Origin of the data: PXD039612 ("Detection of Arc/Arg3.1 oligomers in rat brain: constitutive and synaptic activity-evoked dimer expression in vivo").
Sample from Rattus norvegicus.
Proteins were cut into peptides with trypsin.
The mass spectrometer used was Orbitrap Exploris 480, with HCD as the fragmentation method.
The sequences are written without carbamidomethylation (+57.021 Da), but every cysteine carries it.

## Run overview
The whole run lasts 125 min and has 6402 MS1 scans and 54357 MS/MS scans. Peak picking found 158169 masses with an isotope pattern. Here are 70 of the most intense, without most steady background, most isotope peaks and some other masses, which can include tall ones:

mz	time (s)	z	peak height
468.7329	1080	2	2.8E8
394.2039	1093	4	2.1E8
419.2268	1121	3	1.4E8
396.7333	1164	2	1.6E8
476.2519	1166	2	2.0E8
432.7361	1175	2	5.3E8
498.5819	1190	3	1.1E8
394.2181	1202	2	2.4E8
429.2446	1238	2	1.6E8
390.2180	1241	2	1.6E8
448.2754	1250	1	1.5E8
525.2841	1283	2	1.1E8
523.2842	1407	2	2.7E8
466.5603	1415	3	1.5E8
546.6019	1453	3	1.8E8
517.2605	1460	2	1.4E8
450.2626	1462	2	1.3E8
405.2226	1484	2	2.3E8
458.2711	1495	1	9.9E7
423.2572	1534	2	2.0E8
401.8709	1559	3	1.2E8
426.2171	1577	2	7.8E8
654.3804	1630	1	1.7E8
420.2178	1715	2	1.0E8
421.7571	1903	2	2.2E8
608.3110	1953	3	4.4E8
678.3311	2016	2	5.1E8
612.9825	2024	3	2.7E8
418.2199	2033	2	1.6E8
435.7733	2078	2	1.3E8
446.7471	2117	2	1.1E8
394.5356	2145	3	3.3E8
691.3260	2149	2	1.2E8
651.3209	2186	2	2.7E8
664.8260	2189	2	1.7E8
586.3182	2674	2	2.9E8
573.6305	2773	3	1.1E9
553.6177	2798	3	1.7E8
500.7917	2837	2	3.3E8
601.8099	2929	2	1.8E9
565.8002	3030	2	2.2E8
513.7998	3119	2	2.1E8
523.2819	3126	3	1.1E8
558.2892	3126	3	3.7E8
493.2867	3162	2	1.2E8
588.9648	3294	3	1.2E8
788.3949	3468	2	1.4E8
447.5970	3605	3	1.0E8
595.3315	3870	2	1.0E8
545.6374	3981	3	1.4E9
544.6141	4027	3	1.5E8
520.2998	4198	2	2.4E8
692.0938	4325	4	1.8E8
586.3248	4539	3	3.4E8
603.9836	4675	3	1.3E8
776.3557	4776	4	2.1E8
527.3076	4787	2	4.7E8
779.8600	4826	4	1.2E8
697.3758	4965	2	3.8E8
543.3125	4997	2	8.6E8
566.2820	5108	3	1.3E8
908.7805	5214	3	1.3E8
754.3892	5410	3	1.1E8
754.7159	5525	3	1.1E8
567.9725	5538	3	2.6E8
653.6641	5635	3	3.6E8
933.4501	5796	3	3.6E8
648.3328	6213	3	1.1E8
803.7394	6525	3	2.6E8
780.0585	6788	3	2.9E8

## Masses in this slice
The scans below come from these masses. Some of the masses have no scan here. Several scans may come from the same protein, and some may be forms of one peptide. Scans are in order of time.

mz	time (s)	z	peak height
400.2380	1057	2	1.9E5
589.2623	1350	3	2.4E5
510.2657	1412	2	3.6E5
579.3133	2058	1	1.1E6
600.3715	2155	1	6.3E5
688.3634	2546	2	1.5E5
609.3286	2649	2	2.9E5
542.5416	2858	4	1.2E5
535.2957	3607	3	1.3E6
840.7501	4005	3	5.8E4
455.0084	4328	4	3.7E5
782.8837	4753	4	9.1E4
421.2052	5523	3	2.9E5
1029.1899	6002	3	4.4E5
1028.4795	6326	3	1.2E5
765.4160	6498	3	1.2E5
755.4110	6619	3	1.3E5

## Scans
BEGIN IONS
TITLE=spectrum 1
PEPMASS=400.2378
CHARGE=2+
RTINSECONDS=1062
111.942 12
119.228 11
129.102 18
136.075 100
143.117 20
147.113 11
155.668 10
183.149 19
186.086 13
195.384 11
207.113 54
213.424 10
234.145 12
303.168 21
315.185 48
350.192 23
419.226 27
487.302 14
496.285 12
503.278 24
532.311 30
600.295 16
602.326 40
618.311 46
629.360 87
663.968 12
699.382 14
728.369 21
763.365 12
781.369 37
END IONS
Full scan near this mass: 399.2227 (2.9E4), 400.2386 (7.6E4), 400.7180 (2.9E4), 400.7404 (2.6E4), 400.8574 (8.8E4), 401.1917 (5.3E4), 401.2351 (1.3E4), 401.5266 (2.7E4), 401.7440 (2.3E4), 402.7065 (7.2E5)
Peak labels:
147.113	y1 +K
234.145	y2 +S
419.226	y4 +NA
532.311	y5 +L
629.360	y6 +P
315.185	y6^2+
129.102	y1-H2O
143.117	a2
Assignment: AVPLNASK 0.90

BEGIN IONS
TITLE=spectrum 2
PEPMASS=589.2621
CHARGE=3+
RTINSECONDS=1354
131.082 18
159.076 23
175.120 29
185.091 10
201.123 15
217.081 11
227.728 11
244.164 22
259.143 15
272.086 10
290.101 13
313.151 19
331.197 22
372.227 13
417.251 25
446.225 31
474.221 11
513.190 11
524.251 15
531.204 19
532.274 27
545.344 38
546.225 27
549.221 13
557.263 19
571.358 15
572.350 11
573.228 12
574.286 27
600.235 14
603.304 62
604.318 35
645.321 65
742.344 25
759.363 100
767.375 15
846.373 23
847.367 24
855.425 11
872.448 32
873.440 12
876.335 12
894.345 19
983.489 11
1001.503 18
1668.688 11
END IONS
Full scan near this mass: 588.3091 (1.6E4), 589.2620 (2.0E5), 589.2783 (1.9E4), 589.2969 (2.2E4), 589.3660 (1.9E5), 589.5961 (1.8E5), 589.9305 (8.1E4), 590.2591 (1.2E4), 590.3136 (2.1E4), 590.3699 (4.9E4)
Peak labels:
244.164	y2 +PK
331.197	y3 +S
446.225	y4 +D
574.286	y5 +Q
645.321	y6 +A
759.363	y7 +N
872.448	y8 +L
159.076	b2 +SA
549.221	b6
557.263	y5-NH3
742.344	y7-NH3
855.425	y8-NH3
983.489	y9-H2O
531.204	b6-H2O
131.082	a2
185.091	internal SP
217.081	internal DT
272.086	internal SSD-H2O
290.101	internal SSD
Assignment: SASSDTSEELNAQDSPK 0.99

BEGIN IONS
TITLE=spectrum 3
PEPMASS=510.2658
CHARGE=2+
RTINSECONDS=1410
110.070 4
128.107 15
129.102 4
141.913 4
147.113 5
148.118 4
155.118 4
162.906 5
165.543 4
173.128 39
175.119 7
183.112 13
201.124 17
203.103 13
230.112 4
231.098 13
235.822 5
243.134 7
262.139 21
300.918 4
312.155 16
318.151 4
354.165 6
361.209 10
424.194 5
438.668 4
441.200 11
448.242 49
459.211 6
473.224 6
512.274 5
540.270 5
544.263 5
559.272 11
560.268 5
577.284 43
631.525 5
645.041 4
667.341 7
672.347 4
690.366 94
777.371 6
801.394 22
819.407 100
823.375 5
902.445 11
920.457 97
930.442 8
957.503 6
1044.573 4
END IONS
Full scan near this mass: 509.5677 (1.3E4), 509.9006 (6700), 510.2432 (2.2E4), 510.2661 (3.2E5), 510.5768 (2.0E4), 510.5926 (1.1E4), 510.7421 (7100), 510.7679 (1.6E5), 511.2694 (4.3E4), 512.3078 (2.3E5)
Peak labels:
147.113	y1 +K
262.139	y2 +D
361.209	y3 +V
448.242	y4 +S
577.284	y5 +E
690.366	y6 +L
819.407	y7 +E
920.457	y8 +T
201.124	b2 +VT
129.102	y1-H2O
559.272	y5-H2O
801.394	y7-H2O
902.445	y8-H2O
183.112	b2-H2O
312.155	b3-H2O
173.128	a2
203.103	internal TE-CO
231.098	internal TE
243.134	internal EL
459.211	internal ELES
473.224	internal TELE
Assignment: VTELESVDK 0.99

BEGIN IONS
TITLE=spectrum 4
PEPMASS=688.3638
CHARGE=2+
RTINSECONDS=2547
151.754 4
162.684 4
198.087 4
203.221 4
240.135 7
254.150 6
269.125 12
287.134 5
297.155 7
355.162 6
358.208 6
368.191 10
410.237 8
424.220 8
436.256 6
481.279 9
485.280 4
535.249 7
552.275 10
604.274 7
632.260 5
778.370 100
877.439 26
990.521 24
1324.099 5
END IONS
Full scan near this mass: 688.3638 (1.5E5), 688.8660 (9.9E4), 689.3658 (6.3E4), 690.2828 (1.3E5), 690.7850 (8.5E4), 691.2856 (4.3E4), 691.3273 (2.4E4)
Peak labels:
424.220	y4
552.275	y5 +Q
778.370	y7 +PE
877.439	y8 +V
990.521	y9 +L
287.134	b4
535.249	y5-NH3
269.125	b4-H2O
368.191	b5-H2O
481.279	b6-H2O
355.162	internal PEQ
Assignment: GAASVLVPEQGGYK 0.90

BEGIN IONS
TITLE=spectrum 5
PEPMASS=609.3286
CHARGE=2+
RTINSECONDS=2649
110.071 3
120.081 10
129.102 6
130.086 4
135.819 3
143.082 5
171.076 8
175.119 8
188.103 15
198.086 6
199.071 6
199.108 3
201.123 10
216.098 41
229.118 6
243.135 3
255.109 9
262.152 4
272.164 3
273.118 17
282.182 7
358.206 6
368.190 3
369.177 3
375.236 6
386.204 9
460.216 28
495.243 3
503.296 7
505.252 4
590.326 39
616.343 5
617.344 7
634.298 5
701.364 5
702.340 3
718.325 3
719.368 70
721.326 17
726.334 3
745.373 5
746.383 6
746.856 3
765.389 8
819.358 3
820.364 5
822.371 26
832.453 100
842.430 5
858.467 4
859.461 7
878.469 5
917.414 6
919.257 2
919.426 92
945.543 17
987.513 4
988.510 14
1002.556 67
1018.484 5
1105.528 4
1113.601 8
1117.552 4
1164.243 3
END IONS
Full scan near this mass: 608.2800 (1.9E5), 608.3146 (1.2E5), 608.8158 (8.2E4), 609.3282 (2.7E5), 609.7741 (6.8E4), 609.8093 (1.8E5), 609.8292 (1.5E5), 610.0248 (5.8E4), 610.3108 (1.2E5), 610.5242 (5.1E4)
Peak labels:
175.119	y1 +R
262.152	y2 +S
375.236	y3 +L
503.296	y4 +Q
590.326	y5 +S
719.368	y6 +E
832.453	y7 +L
945.543	y8 +L
1002.556	y9 +G
216.098	b2 +NT
273.118	b3 +G
386.204	b4 +L
358.206	y3-NH3
701.364	y6-H2O
702.340	y6-NH3
198.086	b2-H2O
199.071	b2-NH3
255.109	b3-H2O
368.190	b4-H2O
369.177	b4-NH3
188.103	a2
201.123	internal LS
243.135	internal LE
Assignment: NTGLLESQLSR 0.99

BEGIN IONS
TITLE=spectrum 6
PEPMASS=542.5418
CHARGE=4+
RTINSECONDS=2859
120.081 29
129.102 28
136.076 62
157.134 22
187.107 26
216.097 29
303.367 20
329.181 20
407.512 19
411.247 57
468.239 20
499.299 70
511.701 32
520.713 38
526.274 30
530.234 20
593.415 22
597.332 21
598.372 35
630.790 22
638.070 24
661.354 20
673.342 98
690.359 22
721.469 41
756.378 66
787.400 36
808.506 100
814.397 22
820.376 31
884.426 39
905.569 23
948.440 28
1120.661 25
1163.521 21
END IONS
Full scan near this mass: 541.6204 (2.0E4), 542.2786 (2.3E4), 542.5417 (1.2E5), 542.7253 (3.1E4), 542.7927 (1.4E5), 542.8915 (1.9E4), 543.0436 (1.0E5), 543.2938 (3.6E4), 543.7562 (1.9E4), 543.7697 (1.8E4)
Peak labels:
411.247	y3 +HVR
526.274	y4 +D
673.342	y5 +F
820.376	y6 +M[Oxidation]
948.440	y7 +Q
1163.521	y9 +SQ
630.790	y10^2+ +P
187.107	b2 +VS
756.378	y6-CH4SO
530.234	y8-NH3^2+
216.097	internal SGA
329.181	internal SGAL
120.081	imm F
Assignment: VSGALIRPLPSQQM[Oxidation]FDHVR 0.90

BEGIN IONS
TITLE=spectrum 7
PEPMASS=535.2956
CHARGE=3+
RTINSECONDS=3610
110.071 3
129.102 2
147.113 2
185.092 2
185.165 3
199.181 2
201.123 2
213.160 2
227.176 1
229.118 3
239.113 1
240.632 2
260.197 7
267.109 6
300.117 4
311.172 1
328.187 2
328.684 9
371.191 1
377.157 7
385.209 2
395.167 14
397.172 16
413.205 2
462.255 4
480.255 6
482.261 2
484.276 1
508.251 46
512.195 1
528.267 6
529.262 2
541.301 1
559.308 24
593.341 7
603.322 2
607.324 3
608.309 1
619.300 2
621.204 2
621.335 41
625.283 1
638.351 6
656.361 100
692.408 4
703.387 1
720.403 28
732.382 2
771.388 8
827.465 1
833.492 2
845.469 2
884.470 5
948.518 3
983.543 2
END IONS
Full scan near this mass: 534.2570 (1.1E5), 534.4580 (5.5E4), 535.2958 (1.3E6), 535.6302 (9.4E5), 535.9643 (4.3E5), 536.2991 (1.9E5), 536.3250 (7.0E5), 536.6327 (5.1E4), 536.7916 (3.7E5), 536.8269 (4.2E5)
Peak labels:
147.113	y1 +K
260.197	y2 +L
462.255	y4 +SD
559.308	y5 +P
656.361	y6 +P
328.684	y6^2+
771.388	y7 +D
884.470	y8 +L
983.543	y9 +V
267.109	b2 +HE
395.167	b3 +Q
508.251	b4 +I
621.335	b5 +L
311.172	b5^2+
720.403	b6 +V
833.492	b7 +L
948.518	b8 +D
129.102	y1-H2O
541.301	y5-H2O
638.351	y6-H2O
377.157	b3-H2O
603.322	b5-H2O
239.113	a2
480.255	a4
593.341	a5
692.408	a6
185.092	internal PS
185.165	internal LV-CO
199.181	internal IL-CO
201.123	internal LD-CO
213.160	internal LV
227.176	internal IL
229.118	internal LD
300.117	internal PSD
328.187	internal VLD
371.191	internal EQI
397.172	internal DPPS
413.205	internal PSDL
484.276	internal EQIL
110.071	imm H
Assignment: HEQILVLDPPSDLK 0.99

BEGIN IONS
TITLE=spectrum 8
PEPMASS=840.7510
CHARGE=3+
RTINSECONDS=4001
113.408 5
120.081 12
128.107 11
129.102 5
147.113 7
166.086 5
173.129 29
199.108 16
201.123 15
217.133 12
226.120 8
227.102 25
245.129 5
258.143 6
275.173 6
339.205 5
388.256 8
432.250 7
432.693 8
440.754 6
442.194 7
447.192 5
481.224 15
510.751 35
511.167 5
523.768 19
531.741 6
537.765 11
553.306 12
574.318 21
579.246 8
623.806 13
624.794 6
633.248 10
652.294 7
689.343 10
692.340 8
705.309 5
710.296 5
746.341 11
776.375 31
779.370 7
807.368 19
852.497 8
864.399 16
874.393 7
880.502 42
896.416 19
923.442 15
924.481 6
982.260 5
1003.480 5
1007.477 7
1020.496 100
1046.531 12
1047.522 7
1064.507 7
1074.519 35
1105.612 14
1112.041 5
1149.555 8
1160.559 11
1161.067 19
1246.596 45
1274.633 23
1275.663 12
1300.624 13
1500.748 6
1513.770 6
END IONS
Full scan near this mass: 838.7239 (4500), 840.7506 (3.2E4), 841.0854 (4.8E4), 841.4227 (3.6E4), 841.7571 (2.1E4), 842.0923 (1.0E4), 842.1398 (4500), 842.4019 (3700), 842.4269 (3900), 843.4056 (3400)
Peak labels:
147.113	y1 +K
275.173	y2 +Q
388.256	y3 +I
574.318	y5 +GE
689.343	y6 +N[Deamidated]
776.375	y7 +S
923.442	y8 +F
1020.496	y9 +P
510.751	y9^2+
1149.555	y10 +E
1246.596	y11 +P
623.806	y11^2+
1513.770	y14 +GPL
1112.041	y20^2+
1160.559	y21^2+ +P
201.123	b2 +VT
779.370	b7
1007.477	b9 +LD
1064.507	b10 +G
1274.633	b12 +PL
1500.748	b14 +PE
129.102	y1-H2O
258.143	y2-NH3
1003.480	y9-NH3
173.129	a2
199.108	internal TP
217.133	internal PF-CO
227.102	internal PE
245.129	internal PF
442.194	internal PSQE
633.248	internal PFSN[Deamidated]GE
692.340	internal PSQEHL
120.081	imm F
1161.067	y21^2+ isotope
Assignment: VTPSQEHLDGPLPEPFSN[Deamidated]GEIQK 0.90

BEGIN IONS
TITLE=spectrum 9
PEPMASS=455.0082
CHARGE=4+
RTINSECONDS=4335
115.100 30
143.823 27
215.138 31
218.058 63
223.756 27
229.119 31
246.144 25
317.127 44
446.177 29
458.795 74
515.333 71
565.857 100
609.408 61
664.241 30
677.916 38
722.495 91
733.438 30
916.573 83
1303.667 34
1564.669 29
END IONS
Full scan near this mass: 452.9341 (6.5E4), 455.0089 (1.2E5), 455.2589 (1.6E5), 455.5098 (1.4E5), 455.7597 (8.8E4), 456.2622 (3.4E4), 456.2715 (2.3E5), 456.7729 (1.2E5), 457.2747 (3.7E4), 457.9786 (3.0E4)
Peak labels:
609.408	y5
722.495	y6 +L
916.573	y8 +GH
458.795	y8^2+
515.333	y9^2+ +L
565.857	y10^2+ +T
218.058	b2 +GC
317.127	b3 +V
446.177	b4 +E
677.916	y12-NH3^2+
1303.667	b12-H2O
215.138	internal LT
229.119	internal VE
Assignment: GCVEQLTLGHLLVHLK 0.99

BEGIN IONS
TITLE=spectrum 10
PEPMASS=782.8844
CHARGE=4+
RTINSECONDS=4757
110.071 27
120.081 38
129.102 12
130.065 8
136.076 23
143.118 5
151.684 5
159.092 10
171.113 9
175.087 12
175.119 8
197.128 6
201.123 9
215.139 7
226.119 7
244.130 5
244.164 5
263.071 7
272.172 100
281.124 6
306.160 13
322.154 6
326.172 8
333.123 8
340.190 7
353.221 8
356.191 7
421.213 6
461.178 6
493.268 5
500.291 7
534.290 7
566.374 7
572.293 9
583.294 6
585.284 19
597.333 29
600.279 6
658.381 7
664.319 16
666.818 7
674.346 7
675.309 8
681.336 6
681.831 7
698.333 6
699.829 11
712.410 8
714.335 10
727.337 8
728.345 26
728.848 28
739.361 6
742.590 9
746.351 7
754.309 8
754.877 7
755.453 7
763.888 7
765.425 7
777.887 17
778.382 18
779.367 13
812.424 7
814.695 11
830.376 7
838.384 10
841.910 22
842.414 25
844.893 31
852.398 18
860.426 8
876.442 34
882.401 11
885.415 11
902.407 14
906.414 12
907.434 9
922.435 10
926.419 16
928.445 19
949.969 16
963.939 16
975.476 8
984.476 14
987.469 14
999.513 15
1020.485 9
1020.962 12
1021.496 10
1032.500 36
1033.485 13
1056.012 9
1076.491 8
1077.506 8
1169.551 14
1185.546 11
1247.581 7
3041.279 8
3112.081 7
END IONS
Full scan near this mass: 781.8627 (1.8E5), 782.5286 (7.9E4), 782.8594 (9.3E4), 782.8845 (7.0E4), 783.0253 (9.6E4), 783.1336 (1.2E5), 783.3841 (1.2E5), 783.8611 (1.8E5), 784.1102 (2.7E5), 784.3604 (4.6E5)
Peak labels:
175.119	y1 +R
272.172	y2 +P
500.291	y4 +LD
597.333	y5 +P
812.424	y7 +SQ
984.476	y9 +DG
244.130	b2 +DK
876.442	b15^2+
949.969	b16^2+ +F
999.513	b17^2+ +V
226.119	b2-H2O
778.382	parent-H2O^4+
326.172	internal PLD
120.081	imm F
159.092	imm W
Assignment: DKPVQIRPWNLSDSDFVM[Oxidation]DGSQPLDPR 0.90

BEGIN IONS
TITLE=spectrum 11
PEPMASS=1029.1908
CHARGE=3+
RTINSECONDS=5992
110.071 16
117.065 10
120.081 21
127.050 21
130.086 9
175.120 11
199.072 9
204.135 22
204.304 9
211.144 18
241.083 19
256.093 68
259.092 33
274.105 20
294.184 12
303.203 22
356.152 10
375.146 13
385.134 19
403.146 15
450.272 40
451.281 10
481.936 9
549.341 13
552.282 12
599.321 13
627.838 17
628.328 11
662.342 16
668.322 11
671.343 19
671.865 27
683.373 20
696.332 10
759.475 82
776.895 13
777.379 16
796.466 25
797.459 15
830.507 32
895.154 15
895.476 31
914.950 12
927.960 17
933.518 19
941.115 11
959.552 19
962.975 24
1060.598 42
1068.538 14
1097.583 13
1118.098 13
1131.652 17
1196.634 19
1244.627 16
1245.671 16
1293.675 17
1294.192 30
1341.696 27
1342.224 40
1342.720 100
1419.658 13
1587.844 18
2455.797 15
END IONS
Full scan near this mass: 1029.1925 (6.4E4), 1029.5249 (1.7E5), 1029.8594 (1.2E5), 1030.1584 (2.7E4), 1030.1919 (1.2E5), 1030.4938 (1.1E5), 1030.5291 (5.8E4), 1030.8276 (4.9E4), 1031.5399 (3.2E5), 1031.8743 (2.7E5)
Peak labels:
204.135	y2 +GK
303.203	y3 +V
450.272	y4 +F
549.341	y5 +V
759.475	y7 +PL
830.507	y8 +A
959.552	y9 +E
1060.598	y10 +T
1131.652	y11 +A
1245.671	y12 +N
1342.720	y13 +P
671.865	y13^2+
1587.844	y16 +TGS
1293.675	y24^2+
1342.224	y25^2+ +P
274.105	b3 +GSE
403.146	b4 +E
696.332	b7 +PPV
668.322	b12^2+
130.086	y1-NH3
127.050	b2-H2O
256.093	b3-H2O
385.134	b4-H2O
117.065	a2
211.144	internal PL
241.083	internal EE-H2O
259.092	internal EE
294.184	internal PPV
683.373	internal PPVFLE
110.071	imm H
120.081	imm F
Assignment: GSEEPPVFLEIHYTGSPNATEAPLVFVGK 0.99

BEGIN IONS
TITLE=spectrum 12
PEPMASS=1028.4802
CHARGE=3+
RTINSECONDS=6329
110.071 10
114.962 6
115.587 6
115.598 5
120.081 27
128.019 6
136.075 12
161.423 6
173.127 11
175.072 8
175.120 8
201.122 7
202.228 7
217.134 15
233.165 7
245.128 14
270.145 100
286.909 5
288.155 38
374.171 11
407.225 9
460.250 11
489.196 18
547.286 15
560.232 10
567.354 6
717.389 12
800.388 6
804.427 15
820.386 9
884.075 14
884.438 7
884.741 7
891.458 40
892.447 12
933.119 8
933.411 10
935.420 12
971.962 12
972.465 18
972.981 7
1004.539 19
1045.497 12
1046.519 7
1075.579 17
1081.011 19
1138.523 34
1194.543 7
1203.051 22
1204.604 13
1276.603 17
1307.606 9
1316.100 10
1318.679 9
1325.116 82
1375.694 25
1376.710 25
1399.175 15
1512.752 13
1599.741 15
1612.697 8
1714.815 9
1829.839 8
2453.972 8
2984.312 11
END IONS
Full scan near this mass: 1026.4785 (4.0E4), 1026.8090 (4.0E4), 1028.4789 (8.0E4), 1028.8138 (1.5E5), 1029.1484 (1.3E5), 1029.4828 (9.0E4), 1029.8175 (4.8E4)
Peak labels:
175.120	y1 +R
460.250	y4 +SPT
547.286	y5 +S
717.389	y7 +GL
804.427	y8 +S
891.458	y9 +S
1004.539	y10 +L
1075.579	y11 +A
1318.679	y13 +DQ
1375.694	y14 +G
1512.752	y15 +H
800.388	y16^2+ +S
1714.815	y17 +D
1829.839	y18 +D
971.962	y19^2+ +L
1045.497	y20^2+ +F
1081.011	y21^2+ +A
1138.523	y22^2+ +D
1203.051	y23^2+ +E
1276.603	y24^2+ +F
1325.116	y25^2+ +P
175.072	b2 +SS
288.155	b3 +L
1194.543	y23-NH3^2+
1316.100	y25-H2O^2+
270.145	b3-H2O
173.127	internal SL-CO
201.122	internal SL
217.134	internal FP-CO
245.128	internal FP
374.171	internal PFE
110.071	imm H
120.081	imm F
972.465	y19^2+ isotope
Assignment: SSLFPFEDAFLDDSHGDQALSSGLSSPTR 0.99

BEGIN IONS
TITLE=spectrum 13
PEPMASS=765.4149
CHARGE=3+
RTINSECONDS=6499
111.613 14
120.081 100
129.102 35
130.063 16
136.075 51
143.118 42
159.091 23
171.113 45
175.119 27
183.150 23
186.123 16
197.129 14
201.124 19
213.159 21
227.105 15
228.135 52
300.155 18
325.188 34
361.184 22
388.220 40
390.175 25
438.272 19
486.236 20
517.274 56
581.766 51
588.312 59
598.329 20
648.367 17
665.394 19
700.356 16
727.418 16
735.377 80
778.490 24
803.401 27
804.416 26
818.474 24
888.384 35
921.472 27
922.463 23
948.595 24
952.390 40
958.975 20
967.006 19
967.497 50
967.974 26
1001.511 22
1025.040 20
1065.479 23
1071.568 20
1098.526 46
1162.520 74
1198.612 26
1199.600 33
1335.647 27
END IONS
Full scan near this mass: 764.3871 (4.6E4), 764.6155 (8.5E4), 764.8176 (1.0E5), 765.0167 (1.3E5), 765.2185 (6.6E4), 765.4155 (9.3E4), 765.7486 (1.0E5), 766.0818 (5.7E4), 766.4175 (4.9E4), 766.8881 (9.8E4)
Peak labels:
388.220	y4
952.390	y8
1065.479	y9 +L
1162.520	y10 +P
581.766	y10^2+
228.135	b2 +LN
438.272	b4 +LP
665.394	b6 +IN
778.490	b7 +I
948.595	b9 +IG
129.102	y1-H2O
186.123	y2-H2O
888.384	y8-CH4SO
1098.526	y10-CH4SO
1025.040	y19-H2O^2+
648.367	b6-NH3
325.188	internal NLP
Assignment: LNLPINIIGLAPLCE[Methyl]NM[Oxidation]PSGK 0.40

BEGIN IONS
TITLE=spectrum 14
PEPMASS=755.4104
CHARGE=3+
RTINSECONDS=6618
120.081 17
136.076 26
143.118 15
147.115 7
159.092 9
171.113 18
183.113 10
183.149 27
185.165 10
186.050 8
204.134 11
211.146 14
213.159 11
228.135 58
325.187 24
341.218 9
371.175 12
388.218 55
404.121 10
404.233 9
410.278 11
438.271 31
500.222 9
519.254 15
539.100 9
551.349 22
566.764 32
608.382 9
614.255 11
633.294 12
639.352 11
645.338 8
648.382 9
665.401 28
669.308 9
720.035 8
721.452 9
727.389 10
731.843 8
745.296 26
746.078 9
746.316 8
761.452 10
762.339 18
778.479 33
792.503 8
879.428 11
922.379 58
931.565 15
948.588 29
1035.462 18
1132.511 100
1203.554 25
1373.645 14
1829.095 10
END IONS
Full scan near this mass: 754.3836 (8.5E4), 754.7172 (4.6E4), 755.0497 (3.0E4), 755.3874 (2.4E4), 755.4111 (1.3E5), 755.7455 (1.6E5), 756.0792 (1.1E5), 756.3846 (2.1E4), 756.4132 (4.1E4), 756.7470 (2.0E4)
Peak labels:
147.115	y1 +K
204.134	y2 +G
388.218	y4 +PS
519.254	y5 +M
633.294	y6 +N
762.339	y7 +E
922.379	y8 +C
1035.462	y9 +L
1132.511	y10 +P
566.764	y10^2+
1203.554	y11 +A
1373.645	y13 +GL
228.135	b2 +LN
341.218	b3 +L
438.271	b4 +P
551.349	b5 +I
665.401	b6 +N
778.479	b7 +I
948.588	b9 +IG
648.382	b6-NH3
761.452	b7-NH3
931.565	b9-NH3
410.278	a4
143.118	internal IG-CO
171.113	internal IG
183.149	internal LP-CO
211.146	internal LP
325.187	internal NLP
371.175	internal PLC
404.121	internal CEN
745.296	internal PLCENM
Assignment: LNLPINIIGLAPLCENMPSGK 0.99

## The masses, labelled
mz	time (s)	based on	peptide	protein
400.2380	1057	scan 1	AVPLNASK	Vapa
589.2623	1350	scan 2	SASSDTSEELNAQDSPK	Nherf1
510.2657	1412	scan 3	VTELESVDK	Traf3
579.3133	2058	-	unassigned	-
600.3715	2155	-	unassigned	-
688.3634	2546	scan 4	GAASVLVPEQGGYK	Traf3
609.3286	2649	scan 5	NTGLLESQLSR	Traf3
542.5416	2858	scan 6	VSGALIRPLPSQQM[Oxidation]FDHVR	Tmx3
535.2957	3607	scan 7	HEQILVLDPPSDLK	Vapa
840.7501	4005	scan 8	VTPSQEHLDGPLPEPFSN[Deamidated]GEIQK	Nherf1
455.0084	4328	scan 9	GCVEQLTLGHLLVHLK	Traf3
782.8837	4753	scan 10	DKPVQIRPWNLSDSDFVM[Oxidation]DGSQPLDPR	Cpeb3
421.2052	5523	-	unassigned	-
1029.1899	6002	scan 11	GSEEPPVFLEIHYTGSPNATEAPLVFVGK	Lap3
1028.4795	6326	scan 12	SSLFPFEDAFLDDSHGDQALSSGLSSPTR	Cpeb3
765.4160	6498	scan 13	LNLPINIIGLAPLCE[Methyl]NM[Oxidation]PSGK (only a guess)	Lap3, if the peptide is right
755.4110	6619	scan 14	LNLPINIIGLAPLCENMPSGK	Lap3

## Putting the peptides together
- Scans 1 and 7: 2 peptides of Vesicle-associated membrane protein-associated protein A (Vapa, Q9Z270). These scans cover residues 11-24 and 147-154 of its 249 residues.
- Scans 2 and 8: 2 peptides of Na(+)/H(+) exchange regulatory cofactor NHE-RF1 (Nherf1, Q9JJ19). These scans cover residues 241-263 and 285-301 of its 356 residues.
- Scans 3, 4, 5 and 9: 4 peptides of TNF receptor-associated factor (Traf3, A0A0G2K7X2). These scans cover residues 69-82, 165-180, 403-411 and 419-429 of its 610 residues.
- Scans 10 and 12: 2 peptides of Cytoplasmic polyadenylation element binding protein 3 (Cpeb3, D4AD99). These scans cover residues 482-510 and 603-629 of its 779 residues.
- Scans 11 and 14: 2 peptides of Cytosol aminopeptidase (Lap3, Q68FS4). These scans cover residues 254-282 and 322-342 of its 519 residues. Scan 13 may belong here too.